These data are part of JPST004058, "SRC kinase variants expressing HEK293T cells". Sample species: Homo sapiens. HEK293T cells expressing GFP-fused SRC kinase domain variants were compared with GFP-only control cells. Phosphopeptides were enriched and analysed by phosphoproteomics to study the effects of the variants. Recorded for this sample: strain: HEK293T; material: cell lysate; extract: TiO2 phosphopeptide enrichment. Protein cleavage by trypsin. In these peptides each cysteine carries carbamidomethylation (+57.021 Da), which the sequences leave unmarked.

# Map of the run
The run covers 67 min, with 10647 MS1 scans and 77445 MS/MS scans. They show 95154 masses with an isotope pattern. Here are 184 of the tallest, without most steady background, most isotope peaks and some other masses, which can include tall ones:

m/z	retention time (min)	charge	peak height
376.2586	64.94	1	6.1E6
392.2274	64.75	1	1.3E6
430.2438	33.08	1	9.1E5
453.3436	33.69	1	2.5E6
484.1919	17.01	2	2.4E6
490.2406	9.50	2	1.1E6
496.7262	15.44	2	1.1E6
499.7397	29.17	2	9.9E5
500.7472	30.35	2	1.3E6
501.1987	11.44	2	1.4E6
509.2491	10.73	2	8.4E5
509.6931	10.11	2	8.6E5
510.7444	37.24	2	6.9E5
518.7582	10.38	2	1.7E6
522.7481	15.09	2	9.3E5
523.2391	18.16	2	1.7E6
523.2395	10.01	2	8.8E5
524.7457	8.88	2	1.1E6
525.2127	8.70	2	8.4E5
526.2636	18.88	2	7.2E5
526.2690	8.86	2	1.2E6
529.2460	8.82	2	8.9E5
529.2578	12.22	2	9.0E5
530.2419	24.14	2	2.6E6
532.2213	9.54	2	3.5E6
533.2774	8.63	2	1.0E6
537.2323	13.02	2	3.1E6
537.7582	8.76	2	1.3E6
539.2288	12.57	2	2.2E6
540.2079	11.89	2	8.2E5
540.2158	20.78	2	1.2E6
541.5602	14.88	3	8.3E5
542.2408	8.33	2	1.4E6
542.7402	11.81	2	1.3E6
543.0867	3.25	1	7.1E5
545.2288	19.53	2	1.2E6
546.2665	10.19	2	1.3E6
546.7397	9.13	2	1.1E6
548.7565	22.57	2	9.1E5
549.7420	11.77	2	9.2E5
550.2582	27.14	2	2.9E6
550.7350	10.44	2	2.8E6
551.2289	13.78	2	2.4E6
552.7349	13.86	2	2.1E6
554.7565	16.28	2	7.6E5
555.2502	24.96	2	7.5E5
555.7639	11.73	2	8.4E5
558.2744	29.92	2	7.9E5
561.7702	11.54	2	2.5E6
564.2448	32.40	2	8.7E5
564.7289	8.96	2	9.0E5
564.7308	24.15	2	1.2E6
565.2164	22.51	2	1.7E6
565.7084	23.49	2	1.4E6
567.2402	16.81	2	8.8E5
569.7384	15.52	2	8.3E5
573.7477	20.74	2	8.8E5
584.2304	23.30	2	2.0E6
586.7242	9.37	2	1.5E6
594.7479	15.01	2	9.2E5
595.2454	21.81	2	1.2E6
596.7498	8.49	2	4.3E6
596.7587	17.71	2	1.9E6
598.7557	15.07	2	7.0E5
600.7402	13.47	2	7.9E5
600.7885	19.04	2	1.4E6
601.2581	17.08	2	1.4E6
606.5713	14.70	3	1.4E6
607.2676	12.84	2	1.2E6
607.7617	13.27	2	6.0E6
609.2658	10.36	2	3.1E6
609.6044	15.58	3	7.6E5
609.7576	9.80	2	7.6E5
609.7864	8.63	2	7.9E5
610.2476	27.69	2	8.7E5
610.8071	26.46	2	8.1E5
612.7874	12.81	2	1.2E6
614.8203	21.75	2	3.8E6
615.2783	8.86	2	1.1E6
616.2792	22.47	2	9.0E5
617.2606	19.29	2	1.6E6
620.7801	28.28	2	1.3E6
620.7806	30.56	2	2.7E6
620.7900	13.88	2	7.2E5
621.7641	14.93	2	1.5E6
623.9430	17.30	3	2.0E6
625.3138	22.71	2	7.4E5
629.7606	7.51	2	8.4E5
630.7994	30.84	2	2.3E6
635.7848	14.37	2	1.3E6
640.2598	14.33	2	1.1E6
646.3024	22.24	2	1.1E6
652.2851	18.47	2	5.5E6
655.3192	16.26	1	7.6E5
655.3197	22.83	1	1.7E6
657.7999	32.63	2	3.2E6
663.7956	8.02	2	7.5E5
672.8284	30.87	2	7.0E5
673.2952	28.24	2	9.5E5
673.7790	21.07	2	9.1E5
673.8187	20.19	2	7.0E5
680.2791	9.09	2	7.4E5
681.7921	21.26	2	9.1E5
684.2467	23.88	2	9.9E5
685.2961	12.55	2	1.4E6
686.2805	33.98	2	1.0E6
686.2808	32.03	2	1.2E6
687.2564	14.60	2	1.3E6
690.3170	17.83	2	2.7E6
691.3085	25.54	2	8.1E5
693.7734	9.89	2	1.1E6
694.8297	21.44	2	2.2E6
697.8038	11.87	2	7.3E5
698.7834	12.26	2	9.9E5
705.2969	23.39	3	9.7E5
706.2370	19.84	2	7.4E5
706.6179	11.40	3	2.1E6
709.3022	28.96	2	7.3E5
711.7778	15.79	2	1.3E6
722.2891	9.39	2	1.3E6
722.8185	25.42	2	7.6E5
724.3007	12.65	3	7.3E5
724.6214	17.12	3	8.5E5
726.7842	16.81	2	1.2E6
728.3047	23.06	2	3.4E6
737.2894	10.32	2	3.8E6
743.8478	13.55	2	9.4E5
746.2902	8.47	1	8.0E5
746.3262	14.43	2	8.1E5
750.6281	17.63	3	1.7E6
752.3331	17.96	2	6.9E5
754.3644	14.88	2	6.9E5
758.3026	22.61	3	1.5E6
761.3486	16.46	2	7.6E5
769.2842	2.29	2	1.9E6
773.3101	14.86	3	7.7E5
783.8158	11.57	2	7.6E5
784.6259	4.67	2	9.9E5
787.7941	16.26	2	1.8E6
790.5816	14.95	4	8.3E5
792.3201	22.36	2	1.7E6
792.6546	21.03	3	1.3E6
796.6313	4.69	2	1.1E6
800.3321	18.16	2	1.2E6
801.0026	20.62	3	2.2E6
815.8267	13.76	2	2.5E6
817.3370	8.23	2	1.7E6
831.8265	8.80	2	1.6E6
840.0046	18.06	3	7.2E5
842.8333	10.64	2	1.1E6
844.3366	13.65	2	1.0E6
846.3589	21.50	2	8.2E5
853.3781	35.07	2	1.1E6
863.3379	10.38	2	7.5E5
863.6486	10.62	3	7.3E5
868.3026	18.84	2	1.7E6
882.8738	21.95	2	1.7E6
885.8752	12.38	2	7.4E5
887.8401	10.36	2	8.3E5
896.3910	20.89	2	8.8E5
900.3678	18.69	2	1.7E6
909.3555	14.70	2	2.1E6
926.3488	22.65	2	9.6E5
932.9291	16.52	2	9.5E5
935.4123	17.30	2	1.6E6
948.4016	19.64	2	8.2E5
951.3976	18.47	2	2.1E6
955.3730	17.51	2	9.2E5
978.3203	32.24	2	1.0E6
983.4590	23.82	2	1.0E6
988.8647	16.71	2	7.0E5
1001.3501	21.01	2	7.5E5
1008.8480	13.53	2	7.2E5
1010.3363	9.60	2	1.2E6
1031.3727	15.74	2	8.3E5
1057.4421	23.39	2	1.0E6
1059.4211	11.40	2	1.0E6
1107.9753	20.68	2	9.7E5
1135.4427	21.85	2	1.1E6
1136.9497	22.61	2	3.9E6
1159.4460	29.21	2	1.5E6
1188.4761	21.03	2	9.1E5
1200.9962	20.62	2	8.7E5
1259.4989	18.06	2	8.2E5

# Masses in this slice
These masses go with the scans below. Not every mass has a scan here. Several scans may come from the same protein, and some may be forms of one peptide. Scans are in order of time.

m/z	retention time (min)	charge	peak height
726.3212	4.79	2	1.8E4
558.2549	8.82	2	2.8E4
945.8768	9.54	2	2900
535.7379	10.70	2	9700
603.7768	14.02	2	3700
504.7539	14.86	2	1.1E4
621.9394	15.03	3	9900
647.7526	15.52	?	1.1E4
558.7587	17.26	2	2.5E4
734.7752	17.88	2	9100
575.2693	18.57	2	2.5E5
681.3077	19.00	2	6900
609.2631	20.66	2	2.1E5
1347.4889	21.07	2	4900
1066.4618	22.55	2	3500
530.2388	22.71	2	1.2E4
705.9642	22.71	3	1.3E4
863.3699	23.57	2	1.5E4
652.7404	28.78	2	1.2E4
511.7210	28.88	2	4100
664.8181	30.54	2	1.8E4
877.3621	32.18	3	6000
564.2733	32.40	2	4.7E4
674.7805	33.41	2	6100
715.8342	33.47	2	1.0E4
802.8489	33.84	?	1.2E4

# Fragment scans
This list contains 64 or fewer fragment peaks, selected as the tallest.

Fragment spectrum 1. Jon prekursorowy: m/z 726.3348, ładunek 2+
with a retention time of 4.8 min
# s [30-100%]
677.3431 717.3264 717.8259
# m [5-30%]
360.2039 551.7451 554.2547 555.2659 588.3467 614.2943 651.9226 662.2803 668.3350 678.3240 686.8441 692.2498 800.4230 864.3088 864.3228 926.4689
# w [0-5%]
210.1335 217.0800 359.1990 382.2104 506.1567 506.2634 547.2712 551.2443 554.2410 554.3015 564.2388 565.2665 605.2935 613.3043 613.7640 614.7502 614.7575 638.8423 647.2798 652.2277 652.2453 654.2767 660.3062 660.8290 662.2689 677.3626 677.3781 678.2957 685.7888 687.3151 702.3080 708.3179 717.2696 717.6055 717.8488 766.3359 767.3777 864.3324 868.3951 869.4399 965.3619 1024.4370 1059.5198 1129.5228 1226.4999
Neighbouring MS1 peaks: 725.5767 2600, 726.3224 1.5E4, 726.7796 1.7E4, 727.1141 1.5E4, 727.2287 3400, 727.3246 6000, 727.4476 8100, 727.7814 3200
What it could be: {"KPSDGS[+79.9663]PDTKPSR": "95%"}
Annotated peaks: precursor-H3PO4^2 at 677.3431, precursor-NH3^2 at 717.8259, precursor-H2O^2 at 717.3264, y7 at 800.4230, b6-H3PO4 at 554.2547, y5 at 588.3467, y12^2 at 662.2803, y9-H3PO4 at 926.4689, b8 at 864.3088, b6 at 652.2277, y3 at 359.1990, int. DT at 217.0800, y9 at 1024.4370, b9 at 965.3619, y8-H3PO4 at 869.4399, y11^2 at 613.7640, y12-H3PO4^2 at 613.3043, b8-H3PO4 at 766.3359, y11 at 1226.4999

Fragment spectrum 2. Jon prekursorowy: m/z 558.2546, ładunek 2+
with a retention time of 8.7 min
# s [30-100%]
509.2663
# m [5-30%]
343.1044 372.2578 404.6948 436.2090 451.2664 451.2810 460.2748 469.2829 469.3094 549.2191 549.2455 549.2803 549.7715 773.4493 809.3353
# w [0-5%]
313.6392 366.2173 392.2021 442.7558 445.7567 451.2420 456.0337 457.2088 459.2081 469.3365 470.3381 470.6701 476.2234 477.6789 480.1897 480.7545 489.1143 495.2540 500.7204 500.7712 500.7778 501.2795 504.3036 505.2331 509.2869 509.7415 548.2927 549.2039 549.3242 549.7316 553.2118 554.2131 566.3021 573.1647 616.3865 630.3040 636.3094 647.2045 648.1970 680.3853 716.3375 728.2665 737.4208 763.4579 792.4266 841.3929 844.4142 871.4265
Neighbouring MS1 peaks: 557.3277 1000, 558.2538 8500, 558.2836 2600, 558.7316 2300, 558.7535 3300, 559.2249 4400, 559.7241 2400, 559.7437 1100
What it could be: {"GVS[+79.9663]RS[+79.9663]PPKK": "99%"}
Annotated peaks: precursor-H3PO4^2 at 509.2663, b5-H3PO4 at 549.2191, y4 at 469.3094, b8-H3PO4^2 at 436.2090, y3 at 372.2578, precursor-H2O^2 at 549.2455, y8-H3PO4^2 at 480.7545, y5 at 636.3094, b4 at 480.1897, b5 at 647.2045, precursor-NH3^2 at 549.7316, y6 at 792.4266, b8-H3PO4 at 871.4265

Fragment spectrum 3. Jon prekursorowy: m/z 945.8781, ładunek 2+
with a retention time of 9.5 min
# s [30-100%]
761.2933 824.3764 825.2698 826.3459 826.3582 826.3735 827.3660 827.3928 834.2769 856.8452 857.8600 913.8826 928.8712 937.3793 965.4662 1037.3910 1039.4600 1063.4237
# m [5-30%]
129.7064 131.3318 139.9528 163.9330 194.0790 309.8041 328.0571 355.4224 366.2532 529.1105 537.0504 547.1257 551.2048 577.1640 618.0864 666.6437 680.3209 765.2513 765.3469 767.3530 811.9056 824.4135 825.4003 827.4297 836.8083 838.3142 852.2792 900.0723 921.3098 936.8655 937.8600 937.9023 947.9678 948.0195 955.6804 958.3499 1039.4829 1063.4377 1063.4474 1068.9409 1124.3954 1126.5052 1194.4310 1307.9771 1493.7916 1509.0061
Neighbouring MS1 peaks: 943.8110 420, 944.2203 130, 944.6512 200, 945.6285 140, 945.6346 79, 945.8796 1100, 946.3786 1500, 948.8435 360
What it could be: {"LSSSM[+15.9949]Y[+79.9663]SSQGSSGSSQSK": "90%"}
Annotated peaks: y9 at 824.3764, y11 at 1039.4600, b7-H2O at 834.2769, b8-H2O at 921.3098, y8 at 767.3530, precursor-H2O^2 at 936.8655, b6 at 765.2513, y12 at 1126.5052, y7 at 680.3209, b7 at 852.2792, b10 at 1124.3954, y16-H2O^2 at 836.8083

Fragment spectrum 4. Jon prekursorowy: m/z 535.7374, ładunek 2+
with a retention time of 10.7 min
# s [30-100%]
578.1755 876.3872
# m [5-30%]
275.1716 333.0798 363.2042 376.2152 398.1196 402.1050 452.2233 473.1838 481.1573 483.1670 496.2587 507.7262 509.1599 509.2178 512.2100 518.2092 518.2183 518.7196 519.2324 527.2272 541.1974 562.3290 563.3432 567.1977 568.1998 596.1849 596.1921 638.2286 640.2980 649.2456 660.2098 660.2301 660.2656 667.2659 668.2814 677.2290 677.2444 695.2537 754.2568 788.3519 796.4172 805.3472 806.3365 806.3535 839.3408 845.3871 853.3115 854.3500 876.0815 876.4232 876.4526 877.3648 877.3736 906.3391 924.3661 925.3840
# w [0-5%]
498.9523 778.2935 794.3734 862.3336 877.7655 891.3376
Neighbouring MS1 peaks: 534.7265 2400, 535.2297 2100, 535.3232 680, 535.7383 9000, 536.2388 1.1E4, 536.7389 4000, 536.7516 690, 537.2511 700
What it could be: {"GHAY[+79.9663]SVTGAK": "99%"}
Annotated peaks: y8 at 876.3872, b5-H2O at 578.1755, y4 at 376.2152, b6 at 695.2537, a4 at 481.1573, precursor-NH3^2 at 527.2272, b4 at 509.1599, int. AY[+79.9663]S at 402.1050, b9 at 924.3661, y3 at 275.1716, b8 at 853.3115, y6 at 562.3290, b6-H2O at 677.2444, b9-H2O at 906.3391, b5 at 596.1849, y7 at 805.3472, b7-H2O at 778.2935

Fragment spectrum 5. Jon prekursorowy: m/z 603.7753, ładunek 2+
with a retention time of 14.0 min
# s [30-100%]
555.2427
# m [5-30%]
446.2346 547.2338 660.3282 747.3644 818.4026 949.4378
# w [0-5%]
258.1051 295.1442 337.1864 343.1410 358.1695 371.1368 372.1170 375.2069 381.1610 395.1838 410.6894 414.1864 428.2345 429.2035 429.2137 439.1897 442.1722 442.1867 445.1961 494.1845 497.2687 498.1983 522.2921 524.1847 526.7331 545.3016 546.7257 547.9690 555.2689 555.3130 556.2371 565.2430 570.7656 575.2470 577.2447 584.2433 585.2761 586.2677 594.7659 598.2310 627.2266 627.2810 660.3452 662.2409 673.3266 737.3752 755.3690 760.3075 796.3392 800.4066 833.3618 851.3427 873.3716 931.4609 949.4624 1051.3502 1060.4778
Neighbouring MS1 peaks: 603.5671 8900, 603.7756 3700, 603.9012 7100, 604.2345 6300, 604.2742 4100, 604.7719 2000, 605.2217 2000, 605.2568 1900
What it could be: {"EQMASDVANNK": "99%"}
Annotated peaks: y8 at 818.4026, y7 at 747.3644, y9 at 949.4378, y6 at 660.3282, y4 at 446.2346, b4-H2O at 442.1722, b3-H2O at 371.1368, y5 at 545.3016, b3-NH3 at 372.1170, b2 at 258.1051, y3-NH3 at 358.1695, b6 at 662.2409, precursor-H2O^2 at 594.7659, y10-NH3 at 1060.4778

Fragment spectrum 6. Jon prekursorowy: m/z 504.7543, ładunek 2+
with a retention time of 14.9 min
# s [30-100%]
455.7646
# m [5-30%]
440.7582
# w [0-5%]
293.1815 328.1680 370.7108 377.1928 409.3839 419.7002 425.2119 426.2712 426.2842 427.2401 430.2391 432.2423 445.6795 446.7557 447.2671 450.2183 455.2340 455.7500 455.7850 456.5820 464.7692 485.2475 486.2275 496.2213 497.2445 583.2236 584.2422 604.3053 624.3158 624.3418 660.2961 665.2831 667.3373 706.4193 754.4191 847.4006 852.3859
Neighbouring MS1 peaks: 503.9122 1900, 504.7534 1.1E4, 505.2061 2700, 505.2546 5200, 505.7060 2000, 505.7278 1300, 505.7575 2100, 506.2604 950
What it could be: {"GLVRPGS[+79.9663]SR": "50%", "GLVRPGSS[+79.9663]R": "40%"}
These differ only in where the modification sits.
Annotated peaks (best match): precursor-H3PO4^2 at 455.7646, y5-H3PO4 at 485.2475, b4 at 426.2842, y5 at 583.2236, y7^2 at 419.7002, y7-H3PO4^2 at 370.7108

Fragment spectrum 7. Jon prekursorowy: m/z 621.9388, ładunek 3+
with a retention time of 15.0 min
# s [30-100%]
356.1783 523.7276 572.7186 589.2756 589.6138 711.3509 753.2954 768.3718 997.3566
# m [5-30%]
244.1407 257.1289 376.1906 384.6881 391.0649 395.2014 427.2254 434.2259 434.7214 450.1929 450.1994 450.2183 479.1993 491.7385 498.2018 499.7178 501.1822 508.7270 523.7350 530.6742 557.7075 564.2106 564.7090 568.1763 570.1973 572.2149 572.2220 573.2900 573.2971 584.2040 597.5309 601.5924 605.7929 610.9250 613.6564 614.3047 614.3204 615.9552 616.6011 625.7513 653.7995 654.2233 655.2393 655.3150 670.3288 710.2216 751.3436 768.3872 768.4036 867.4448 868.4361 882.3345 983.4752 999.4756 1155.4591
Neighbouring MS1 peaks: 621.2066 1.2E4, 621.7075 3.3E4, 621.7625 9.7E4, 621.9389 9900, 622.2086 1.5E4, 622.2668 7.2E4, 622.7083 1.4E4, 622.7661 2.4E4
What it could be: {"RSNS[+79.9663]EVEDVGPTSHNR": "70%", "RS[+79.9663]NSEVEDVGPTSHNR": "30%"}
These differ only in where the modification sits.
Annotated peaks (best match): y7 at 768.3718, b8 at 997.3566, y6 at 711.3509, precursor-H3PO4^3 iso1 at 589.6138, y6^2 at 356.1783, precursor-H3PO4^3 at 589.2756, b6 at 753.2954, b6-H3PO4 at 655.3150, y8^2 at 434.2259, b7 at 882.3345, y5 at 614.3047, b5 at 654.2233, y7^2 at 384.6881, y9^2 at 491.7385, y7-NH3 at 751.3436, y11^2 at 605.7929, b8-H3PO4^2 at 450.1994, y4^2 at 257.1289, y8 at 867.4448, b11^2 at 625.7513, b2 at 244.1407

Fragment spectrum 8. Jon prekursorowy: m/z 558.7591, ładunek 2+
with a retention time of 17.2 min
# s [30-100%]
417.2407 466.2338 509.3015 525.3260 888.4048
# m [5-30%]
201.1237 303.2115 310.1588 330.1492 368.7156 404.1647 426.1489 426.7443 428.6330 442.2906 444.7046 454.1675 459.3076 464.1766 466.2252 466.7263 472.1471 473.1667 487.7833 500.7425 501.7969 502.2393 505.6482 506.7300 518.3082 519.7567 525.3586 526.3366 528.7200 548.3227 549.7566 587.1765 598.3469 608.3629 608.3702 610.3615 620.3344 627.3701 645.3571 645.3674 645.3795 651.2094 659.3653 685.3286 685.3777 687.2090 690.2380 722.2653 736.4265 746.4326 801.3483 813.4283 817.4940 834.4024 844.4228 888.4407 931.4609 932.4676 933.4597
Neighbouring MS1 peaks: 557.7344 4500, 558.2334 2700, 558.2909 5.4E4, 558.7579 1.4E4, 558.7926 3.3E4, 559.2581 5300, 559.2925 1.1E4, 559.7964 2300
What it could be: {"DLY[+79.9663]DAGVKR": "99%"}
Annotated peaks: y7 at 888.4048, precursor-H2O^2 at 549.7566, y6 at 645.3674, y2 at 303.2115, y7^2 at 444.7046, y4 at 459.3076, a2 at 201.1237, b3 at 472.1471, b4 at 587.1765

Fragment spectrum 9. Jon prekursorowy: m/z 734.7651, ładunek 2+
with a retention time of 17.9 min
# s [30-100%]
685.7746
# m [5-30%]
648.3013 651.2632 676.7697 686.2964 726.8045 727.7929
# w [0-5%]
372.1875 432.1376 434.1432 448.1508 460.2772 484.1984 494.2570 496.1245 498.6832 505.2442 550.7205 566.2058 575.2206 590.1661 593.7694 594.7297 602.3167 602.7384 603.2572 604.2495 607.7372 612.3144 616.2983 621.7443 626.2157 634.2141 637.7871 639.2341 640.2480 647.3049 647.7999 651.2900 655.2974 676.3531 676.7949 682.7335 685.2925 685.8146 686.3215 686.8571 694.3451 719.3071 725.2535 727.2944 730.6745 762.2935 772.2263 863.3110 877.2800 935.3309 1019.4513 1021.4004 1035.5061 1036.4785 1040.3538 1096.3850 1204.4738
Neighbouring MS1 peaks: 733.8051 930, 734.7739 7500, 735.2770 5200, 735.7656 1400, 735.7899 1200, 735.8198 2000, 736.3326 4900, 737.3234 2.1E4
What it could be: {"S[+79.9663]PSQY[+79.9663]HDFAEK": "85%"}
Annotated peaks: precursor-H3PO4^2 at 685.7746, y10^2 at 651.2632, y9^2 at 602.7384, int. Y[+79.9663]HD at 496.1245, y9 at 1204.4738, b7-H3PO4 at 877.2800, y4 at 494.2570

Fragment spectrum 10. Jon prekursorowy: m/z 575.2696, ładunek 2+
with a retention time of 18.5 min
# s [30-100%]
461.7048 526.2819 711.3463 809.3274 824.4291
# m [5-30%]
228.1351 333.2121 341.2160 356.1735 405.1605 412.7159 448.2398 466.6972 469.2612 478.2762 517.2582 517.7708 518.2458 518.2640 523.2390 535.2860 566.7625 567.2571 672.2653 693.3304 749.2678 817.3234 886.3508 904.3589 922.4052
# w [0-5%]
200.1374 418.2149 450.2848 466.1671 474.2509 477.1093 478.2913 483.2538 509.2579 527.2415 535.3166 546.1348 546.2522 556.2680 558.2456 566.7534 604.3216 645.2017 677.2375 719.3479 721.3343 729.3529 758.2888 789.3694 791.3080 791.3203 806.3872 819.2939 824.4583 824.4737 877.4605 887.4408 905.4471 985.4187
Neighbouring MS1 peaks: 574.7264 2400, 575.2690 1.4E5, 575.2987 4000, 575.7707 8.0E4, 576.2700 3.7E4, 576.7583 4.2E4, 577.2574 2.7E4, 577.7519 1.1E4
What it could be: {"NIIHGS[+79.9663]DSVK": "99%"}
Annotated peaks: precursor-H3PO4^2 at 526.2819, y7-H3PO4 at 711.3463, y7 at 809.3274, y8-H3PO4 at 824.4291, y8^2 at 461.7048, y8 at 922.4052, y8-H3PO4^2 at 412.7159, y3 at 333.2121, y6 at 672.2653, y7^2 at 405.1605, b5-NH3 at 518.2640, b4 at 478.2762, b3 at 341.2160, y9^2 at 518.2458, y7-H3PO4^2 at 356.1735, y4 at 448.2398, b2 at 228.1351, y9-H3PO4^2 at 469.2612, b8-H2O at 886.3508, b7 at 817.3234, b8 at 904.3589, y5-H3PO4 at 517.2582, b6-H3PO4 at 604.3216, b9-H2O at 985.4187, precursor-NH3^2 at 566.7534, b9-H3PO4 at 905.4471, int. HGS[+79.9663]D at 477.1093, a4 at 450.2848, y7-H2O at 791.3080, a2 at 200.1374, b8-H3PO4 at 806.3872, b7-H3PO4 at 719.3479

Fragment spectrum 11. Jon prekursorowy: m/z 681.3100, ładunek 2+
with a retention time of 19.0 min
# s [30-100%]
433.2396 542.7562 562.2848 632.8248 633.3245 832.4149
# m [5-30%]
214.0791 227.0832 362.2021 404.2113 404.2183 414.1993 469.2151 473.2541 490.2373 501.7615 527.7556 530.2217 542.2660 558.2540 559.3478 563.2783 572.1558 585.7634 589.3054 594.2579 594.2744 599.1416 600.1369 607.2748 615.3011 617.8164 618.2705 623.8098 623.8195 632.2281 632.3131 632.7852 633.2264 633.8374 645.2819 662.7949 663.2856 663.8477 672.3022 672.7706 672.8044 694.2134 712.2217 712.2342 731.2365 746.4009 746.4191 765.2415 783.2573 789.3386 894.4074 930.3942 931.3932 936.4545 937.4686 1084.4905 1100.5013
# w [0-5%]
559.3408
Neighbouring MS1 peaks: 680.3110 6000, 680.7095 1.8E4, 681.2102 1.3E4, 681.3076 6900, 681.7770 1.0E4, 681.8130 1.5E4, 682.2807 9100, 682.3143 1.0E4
What it could be: {"SSSGLGS[+79.9663]SGSLSQK": "40%", "SSSGLGSS[+79.9663]GSLSQK": "25%", "SSSGLGSSGS[+79.9663]LSQK": "20%"}
These differ only in where the modification sits.
Annotated peaks (best match): y9-H3PO4 at 832.4149, precursor-H3PO4^2 at 632.3131, y9 at 930.3942, y3 at 362.2021, y11 at 1100.5013, y12^2 at 594.2744, y10-H3PO4^2 at 473.2541, b8-H3PO4 at 645.2819, b10-H3PO4 at 789.3386, b5-H2O at 414.1993, y11-H3PO4^2 at 501.7615, b7-H3PO4 at 558.2540, y12-NH3^2 at 585.7634, precursor-H2O^2 at 672.3022

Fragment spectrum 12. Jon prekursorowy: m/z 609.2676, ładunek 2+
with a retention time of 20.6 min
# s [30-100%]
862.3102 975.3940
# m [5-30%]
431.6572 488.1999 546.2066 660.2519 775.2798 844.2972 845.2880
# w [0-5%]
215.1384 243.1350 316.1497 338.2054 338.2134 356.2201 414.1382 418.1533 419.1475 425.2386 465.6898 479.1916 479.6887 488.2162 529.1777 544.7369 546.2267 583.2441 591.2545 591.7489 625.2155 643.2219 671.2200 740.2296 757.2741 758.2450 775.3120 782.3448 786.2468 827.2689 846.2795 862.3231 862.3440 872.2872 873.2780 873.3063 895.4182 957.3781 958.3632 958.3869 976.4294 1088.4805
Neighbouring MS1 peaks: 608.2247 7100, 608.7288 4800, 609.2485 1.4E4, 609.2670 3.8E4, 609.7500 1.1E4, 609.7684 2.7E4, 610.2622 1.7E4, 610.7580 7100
What it could be: {"ELISDNQY[+79.9663]R": "99%"}
Annotated peaks: y6 at 862.3102, y7 at 975.3940, y5 at 775.2798, y4 at 660.2519, y7^2 at 488.1999, y6-NH3 at 845.2880, y3 at 546.2066, y6-H2O at 844.2972, y6^2 at 431.6572, b2 at 243.1350, a2 at 215.1384, y2 at 418.1533, y5-NH3 at 758.2450, y7-NH3^2 at 479.6887, b4-H2O at 425.2386, y4-NH3 at 643.2219, y8 at 1088.4805, b3 at 356.2201, y7-NH3 at 958.3632, y8^2 at 544.7369, y7-H2O at 957.3781, y7-H2O^2 at 479.1916, int. ISD at 316.1497, y3-NH3 at 529.1777, b3-H2O at 338.2054, y5-H2O at 757.2741

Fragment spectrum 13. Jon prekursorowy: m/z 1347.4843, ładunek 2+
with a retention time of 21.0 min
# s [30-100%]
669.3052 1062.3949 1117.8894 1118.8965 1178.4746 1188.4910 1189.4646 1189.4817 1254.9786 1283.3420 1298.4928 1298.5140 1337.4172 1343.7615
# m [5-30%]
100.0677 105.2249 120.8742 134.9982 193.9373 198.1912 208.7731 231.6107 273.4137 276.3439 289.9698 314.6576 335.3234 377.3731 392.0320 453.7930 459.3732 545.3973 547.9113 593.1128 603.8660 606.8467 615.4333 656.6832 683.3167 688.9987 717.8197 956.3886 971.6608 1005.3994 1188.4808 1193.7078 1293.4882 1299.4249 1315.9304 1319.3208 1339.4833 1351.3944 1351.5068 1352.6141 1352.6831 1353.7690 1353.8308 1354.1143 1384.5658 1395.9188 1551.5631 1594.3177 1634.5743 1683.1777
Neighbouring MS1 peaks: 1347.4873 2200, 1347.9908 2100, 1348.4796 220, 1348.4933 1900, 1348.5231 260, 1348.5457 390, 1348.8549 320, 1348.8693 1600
What it could be: {"VSTGDTSPCGT[+79.9663]EEDSSPAS[+79.9663]PMHER": "20%", "VSTGDTS[+79.9663]PCGTEEDSSPAS[+79.9663]PMHER": "10%", "VSTGDT[+79.9663]SPCGTEEDSSPAS[+79.9663]PMHER": "10%", "VSTGDTSPCGT[+79.9663]EEDSS[+79.9663]PASPMHER": "5%"}
These differ only in where the modification sits.
Annotated peaks (best match): precursor-H3PO4^2 at 1298.4928, y5 at 669.3052, y19^2 at 1117.8894, y10 at 1178.4746, y11 at 1293.4882, y13 at 1551.5631

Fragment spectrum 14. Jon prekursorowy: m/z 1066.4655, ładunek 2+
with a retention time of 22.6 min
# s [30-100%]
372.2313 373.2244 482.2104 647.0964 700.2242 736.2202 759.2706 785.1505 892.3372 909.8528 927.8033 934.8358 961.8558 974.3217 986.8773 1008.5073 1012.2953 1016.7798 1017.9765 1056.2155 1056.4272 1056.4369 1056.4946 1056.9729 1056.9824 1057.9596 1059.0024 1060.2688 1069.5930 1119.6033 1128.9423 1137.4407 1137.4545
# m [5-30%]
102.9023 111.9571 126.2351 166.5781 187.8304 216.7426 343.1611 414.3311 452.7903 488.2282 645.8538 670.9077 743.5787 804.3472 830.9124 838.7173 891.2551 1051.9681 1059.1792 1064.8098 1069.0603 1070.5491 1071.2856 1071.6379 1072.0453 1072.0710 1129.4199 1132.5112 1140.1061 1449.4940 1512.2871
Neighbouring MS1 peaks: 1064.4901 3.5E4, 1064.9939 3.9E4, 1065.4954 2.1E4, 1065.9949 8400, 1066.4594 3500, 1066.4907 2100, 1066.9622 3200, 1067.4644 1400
What it could be: unassigned

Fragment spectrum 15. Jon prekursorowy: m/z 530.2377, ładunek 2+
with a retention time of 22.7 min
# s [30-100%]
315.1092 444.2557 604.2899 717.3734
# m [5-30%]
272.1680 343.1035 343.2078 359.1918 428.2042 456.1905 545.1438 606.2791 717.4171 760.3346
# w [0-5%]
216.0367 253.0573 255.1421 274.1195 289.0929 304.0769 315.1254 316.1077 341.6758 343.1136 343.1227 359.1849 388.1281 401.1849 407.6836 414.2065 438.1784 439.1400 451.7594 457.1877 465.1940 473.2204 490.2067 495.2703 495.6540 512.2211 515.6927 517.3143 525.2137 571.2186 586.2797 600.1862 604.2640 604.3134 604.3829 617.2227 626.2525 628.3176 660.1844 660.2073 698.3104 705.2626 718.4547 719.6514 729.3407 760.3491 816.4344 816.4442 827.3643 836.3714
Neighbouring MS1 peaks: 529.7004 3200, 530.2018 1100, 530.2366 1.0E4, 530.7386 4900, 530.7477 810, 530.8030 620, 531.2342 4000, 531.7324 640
What it could be: {"Y[+79.9663]VLCTAPR": "99%"}
Annotated peaks: y6 at 717.3734, y5 at 604.2899, a2 at 315.1092, y4 at 444.2557, b2 at 343.1035, y3 at 343.2078, y6^2 at 359.1918, b3 at 456.1905, y2 at 272.1680, y2-NH3 at 255.1421, b3-H2O at 438.1784, y7 at 816.4442, y5-H2O at 586.2797

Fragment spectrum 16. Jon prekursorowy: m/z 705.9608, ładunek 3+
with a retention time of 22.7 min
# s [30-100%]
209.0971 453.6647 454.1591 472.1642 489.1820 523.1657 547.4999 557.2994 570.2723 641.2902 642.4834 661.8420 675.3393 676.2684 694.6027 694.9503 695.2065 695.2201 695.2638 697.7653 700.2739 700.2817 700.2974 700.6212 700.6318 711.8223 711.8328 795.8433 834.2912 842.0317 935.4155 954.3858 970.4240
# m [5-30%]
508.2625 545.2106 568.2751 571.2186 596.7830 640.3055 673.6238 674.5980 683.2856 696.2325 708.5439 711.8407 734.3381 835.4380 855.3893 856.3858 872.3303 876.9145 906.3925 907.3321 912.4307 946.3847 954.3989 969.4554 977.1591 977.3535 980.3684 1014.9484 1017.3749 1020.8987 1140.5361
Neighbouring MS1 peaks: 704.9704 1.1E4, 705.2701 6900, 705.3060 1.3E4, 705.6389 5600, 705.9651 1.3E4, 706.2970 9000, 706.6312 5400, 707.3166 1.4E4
What it could be: {"AHAY[+79.9663]GDPNAGLNSQLHY[+79.9663]K": "85%", "AHAY[+79.9663]GDPNAGLNS[+79.9663]QLHYK": "5%"}
These differ only in where the modification sits.
Annotated peaks (best match): y16^2 at 954.3858, y9^2 at 570.2723, precursor-NH3^3 iso1 at 700.6212, b6 at 695.2201, b8^2 at 453.6647, b9^2 at 489.1820, b4 at 523.1657, precursor-NH3^3 at 700.2817, y10-H2O^2 at 596.7830, y6 at 855.3893, b9 at 977.3535

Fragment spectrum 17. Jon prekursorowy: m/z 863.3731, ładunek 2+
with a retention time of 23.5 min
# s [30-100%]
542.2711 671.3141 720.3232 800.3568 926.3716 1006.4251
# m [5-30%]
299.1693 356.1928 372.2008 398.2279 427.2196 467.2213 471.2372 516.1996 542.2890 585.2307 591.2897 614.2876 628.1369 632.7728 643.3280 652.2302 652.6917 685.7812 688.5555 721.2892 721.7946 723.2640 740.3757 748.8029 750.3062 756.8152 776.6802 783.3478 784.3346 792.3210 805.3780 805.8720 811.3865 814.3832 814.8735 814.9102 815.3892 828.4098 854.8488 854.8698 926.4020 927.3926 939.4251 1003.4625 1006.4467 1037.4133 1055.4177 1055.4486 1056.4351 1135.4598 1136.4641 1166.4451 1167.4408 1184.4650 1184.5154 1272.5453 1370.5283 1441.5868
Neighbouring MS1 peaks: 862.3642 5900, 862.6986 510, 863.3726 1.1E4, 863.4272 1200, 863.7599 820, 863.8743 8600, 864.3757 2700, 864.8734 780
What it could be: {"AAAAAWEEPSS[+79.9663]GNGTAR": "35%", "AAAAAWEEPS[+79.9663]SGNGTAR": "30%", "AAAAAWEEPSSGNGT[+79.9663]AR": "20%"}
These differ only in where the modification sits.
Annotated peaks (best match): y9 at 926.3716, b8 at 800.3568, b6 at 542.2711, b7 at 671.3141, y14^2 at 756.8152, b5 at 356.1928, y15^2 at 792.3210, y12 at 1370.5283, y11-NH3 at 1167.4408, y11 at 1184.4650, y10 at 1055.4177, precursor-NH3^2 at 854.8488, y12^2 at 685.7812, y11-H2O at 1166.4451, y10-H2O at 1037.4133, y13 at 1441.5868, y9-H3PO4 at 828.4098, y12-H3PO4 at 1272.5453, y13^2 at 721.2892, precursor-H3PO4^2 at 814.3832

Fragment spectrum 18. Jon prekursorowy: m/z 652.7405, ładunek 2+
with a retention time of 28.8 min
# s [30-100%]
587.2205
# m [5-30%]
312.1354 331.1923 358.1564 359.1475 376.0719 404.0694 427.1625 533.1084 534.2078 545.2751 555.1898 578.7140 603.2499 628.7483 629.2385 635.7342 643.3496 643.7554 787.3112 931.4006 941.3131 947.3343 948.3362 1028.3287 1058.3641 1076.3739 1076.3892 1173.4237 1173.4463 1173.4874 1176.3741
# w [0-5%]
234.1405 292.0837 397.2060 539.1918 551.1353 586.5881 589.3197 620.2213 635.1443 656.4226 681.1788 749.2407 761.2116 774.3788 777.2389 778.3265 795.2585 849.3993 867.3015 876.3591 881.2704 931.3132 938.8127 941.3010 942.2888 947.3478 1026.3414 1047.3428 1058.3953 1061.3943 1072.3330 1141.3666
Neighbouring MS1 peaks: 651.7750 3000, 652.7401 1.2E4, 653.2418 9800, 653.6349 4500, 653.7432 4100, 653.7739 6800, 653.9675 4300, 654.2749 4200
What it could be: {"MPECY[+79.9663]FYSK": "98%"}
Annotated peaks: y8^2 at 587.2205, y8 at 1173.4237, y7-H2O at 1058.3641, y5 at 787.3112, y7 at 1076.3739, y6 at 947.3343, int. ECY[+79.9663] at 533.1084, y8-NH3^2 at 578.7140, y3 at 397.2060, y2 at 234.1405, int. CY[+79.9663]F at 551.1353, b5 at 761.2116

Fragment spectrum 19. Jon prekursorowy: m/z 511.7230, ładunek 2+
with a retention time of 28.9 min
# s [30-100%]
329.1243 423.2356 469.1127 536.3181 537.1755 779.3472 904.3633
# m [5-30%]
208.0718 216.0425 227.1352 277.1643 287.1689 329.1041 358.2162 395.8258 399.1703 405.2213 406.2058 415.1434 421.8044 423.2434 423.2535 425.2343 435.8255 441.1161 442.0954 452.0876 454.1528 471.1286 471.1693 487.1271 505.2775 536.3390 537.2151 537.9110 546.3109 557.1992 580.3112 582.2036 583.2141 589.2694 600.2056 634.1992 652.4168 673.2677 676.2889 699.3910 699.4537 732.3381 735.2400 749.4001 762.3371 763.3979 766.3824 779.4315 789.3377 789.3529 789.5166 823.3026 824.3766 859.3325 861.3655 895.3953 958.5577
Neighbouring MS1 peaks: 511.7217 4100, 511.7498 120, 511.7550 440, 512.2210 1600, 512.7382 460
What it could be: {"ENY[+79.9663]LFTR": "95%"}
Annotated peaks: b3-H2O at 469.1127, y5 at 779.3472, y4 at 536.3181, y3 at 423.2356, y3-H2O at 405.2213, b4 at 600.2056, imm(Y(ph)) at 216.0425, y3-NH3 at 406.2058

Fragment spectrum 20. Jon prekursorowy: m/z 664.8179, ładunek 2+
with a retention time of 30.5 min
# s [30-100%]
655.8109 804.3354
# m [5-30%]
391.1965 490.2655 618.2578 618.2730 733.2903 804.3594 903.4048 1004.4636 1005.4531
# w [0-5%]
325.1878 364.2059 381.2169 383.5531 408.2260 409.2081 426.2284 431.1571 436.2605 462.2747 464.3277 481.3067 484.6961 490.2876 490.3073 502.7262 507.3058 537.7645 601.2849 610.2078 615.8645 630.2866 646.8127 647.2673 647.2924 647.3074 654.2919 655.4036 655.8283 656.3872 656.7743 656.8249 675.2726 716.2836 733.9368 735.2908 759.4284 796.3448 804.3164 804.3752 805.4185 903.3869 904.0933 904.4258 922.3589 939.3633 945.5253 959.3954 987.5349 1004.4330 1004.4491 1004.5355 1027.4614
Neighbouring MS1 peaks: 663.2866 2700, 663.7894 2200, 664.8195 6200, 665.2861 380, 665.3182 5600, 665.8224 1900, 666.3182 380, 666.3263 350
What it could be: {"QPVTVADY[+79.9663]ISR": "90%", "QPVTVADYIS[+79.9663]R": "10%"}
These differ only in where the modification sits.
Annotated peaks (best match): precursor-H2O^2 at 655.8109, y6 at 804.3354, y7 at 903.4048, y5 at 733.2903, y4 at 618.2578, b4-H2O at 408.2260, y8 at 1004.4491, y8^2 at 502.7262, b3 at 325.1878, b4-NH3 at 409.2081, b4 at 426.2284

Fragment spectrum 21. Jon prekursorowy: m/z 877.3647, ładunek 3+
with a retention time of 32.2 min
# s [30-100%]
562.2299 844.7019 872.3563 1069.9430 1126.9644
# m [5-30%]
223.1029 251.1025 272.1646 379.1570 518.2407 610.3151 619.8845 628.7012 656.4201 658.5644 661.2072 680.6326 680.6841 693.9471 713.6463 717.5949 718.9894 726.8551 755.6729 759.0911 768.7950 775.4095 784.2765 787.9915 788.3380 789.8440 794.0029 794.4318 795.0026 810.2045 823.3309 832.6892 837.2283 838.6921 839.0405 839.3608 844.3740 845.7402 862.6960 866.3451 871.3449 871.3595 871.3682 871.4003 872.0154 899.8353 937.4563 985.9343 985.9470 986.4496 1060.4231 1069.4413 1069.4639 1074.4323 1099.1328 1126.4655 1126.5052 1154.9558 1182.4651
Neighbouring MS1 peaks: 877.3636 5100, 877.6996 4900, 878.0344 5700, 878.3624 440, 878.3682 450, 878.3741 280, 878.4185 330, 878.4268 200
What it could be: {"SYQNS[+79.9663]PSSDDGIRPLPEY[+79.9663]STEK": "30%", "SYQNS[+79.9663]PSS[+79.9663]DDGIRPLPEYSTEK": "10%", "SYQNS[+79.9663]PS[+79.9663]SDDGIRPLPEYSTEK": "5%"}
These differ only in where the modification sits.
Annotated peaks (best match): precursor-H3PO4^3 at 844.7019, b5-H3PO4 at 562.2299, y19^2 iso1 at 1126.9644, y17^2 iso1 at 986.4496, y20^3 at 794.0029, b2 at 251.1025, b3 at 379.1570, y19^2 at 1126.4655, precursor-H2O^3 at 871.3595, y17^2 at 985.9470, y18-H2O^2 at 1060.4231, y18^2 at 1069.4413

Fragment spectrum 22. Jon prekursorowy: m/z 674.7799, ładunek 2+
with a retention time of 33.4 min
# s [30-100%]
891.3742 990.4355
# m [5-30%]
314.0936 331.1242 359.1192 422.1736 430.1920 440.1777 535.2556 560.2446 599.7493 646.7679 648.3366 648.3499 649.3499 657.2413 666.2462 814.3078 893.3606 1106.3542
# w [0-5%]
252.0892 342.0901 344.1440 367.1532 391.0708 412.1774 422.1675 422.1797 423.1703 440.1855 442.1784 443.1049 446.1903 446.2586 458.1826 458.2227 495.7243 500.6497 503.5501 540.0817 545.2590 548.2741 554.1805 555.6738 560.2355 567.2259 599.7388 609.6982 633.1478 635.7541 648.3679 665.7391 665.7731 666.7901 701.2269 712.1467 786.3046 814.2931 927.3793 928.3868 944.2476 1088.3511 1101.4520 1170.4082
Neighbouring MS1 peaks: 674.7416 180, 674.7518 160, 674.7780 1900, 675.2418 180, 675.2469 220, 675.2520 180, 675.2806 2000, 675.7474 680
What it could be: {"GGDEVY[+79.9663]LLCDK": "99%"}
Annotated peaks: y6 at 891.3742, y7 at 990.4355, y4 at 535.2556, y5 at 648.3366, b4 at 359.1192, b5-H2O at 440.1777, b7 at 814.3078, a4 at 331.1242, y8^2 at 560.2446, a5 at 430.1920, b6 at 701.2269, precursor-H2O^2 at 665.7731, y6^2 at 446.1903, b8 at 927.3793, y3 at 422.1675, int. DEV at 344.1440, y7^2 at 495.7243, b5 at 458.1826, a7 at 786.3046, y8-H2O at 1101.4520

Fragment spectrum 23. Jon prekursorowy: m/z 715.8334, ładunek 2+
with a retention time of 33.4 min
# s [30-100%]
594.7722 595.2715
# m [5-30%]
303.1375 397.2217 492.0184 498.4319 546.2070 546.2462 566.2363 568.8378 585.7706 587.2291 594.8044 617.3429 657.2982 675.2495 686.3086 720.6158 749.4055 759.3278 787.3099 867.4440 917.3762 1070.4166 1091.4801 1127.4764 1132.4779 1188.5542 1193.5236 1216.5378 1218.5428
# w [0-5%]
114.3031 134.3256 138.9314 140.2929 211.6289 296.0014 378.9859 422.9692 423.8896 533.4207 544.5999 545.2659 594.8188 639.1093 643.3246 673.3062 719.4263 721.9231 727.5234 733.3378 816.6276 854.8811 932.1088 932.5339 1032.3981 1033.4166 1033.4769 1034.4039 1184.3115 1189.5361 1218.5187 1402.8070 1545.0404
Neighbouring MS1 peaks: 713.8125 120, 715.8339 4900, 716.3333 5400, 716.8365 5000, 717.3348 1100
What it could be: {"VISVDELEY[+79.9663]RQ": "90%"}
Annotated peaks: y10-H2O^2 at 657.2982, y3 at 546.2070, b8-H2O at 867.4440, y8^2 at 566.2363, y4 at 675.2495, y6 at 917.3762, y9 at 1218.5187, y7 at 1032.3981, b6 at 643.3246

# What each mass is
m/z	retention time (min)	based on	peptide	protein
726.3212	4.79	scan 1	KPSDGS[+79.9663]PDTKPSR	PRCC
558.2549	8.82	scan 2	GVS[+79.9663]RS[+79.9663]PPKK	SNIP1
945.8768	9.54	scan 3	LSSSM[+15.9949]Y[+79.9663]SSQGSSGSSQSK	MED1
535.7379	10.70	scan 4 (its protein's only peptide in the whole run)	GHAY[+79.9663]SVTGAK	CAPN1 (rests on one peptide)
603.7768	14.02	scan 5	EQMASDVANNK	DNMT3B
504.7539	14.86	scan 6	GLVRPGS[+79.9663]SR (site uncertain)	YLPM1
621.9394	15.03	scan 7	RSNS[+79.9663]EVEDVGPTSHNR (site uncertain)	DDX10
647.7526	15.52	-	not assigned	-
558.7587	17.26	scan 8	DLY[+79.9663]DAGVKR	ANXA2 (or a close relative)
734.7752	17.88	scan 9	S[+79.9663]PSQY[+79.9663]HDFAEK	TCF20
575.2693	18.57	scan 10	NIIHGS[+79.9663]DSVK	NME2 (or a close relative)
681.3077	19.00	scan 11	SSSGLGS[+79.9663]SGSLSQK (site uncertain)	MED1
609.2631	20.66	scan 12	ELISDNQY[+79.9663]R	MCM3
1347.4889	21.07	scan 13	VSTGDTSPCGT[+79.9663]EEDSSPAS[+79.9663]PMHER (only a guess)	KIAA0930, if the peptide is right
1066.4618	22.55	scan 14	not assigned	-
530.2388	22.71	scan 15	Y[+79.9663]VLCTAPR	MCM3
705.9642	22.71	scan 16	AHAY[+79.9663]GDPNAGLNSQLHY[+79.9663]K (site uncertain)	TCF20
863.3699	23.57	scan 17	AAAAAWEEPSS[+79.9663]GNGTAR (site uncertain)	RCC2
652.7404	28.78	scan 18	MPECY[+79.9663]FYSK	CPSF4L (or a close relative)
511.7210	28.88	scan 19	ENY[+79.9663]LFTR	ASXL2
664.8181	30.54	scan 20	QPVTVADY[+79.9663]ISR (site uncertain)	FXR2
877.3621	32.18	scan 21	SYQNS[+79.9663]PSSDDGIRPLPEY[+79.9663]STEK (only a guess)	MED1, if the peptide is right
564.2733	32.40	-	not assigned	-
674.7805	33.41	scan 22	GGDEVY[+79.9663]LLCDK	NFKB2
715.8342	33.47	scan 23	VISVDELEY[+79.9663]RQ	EIF4ENIF1
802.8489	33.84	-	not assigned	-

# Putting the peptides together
- Scans 3 and 11: 2 peptides of Mediator of RNA polymerase II transcription subunit 1 (MED1, Q15648). These scans cover residues 1127-1144 and 1245-1258 of its 1581 residues. Scan 21 may belong here too.
- Scans 9 and 16: 2 peptides of Transcription factor 20 (TCF20, Q9UGU0). These scans cover residues 1005-1015 and 1069-1086 of its 1960 residues.
- Scans 12 and 15: 2 peptides of DNA replication licensing factor MCM3 (MCM3, P25205). These scans cover residues 38-46 and 357-364 of its 808 residues.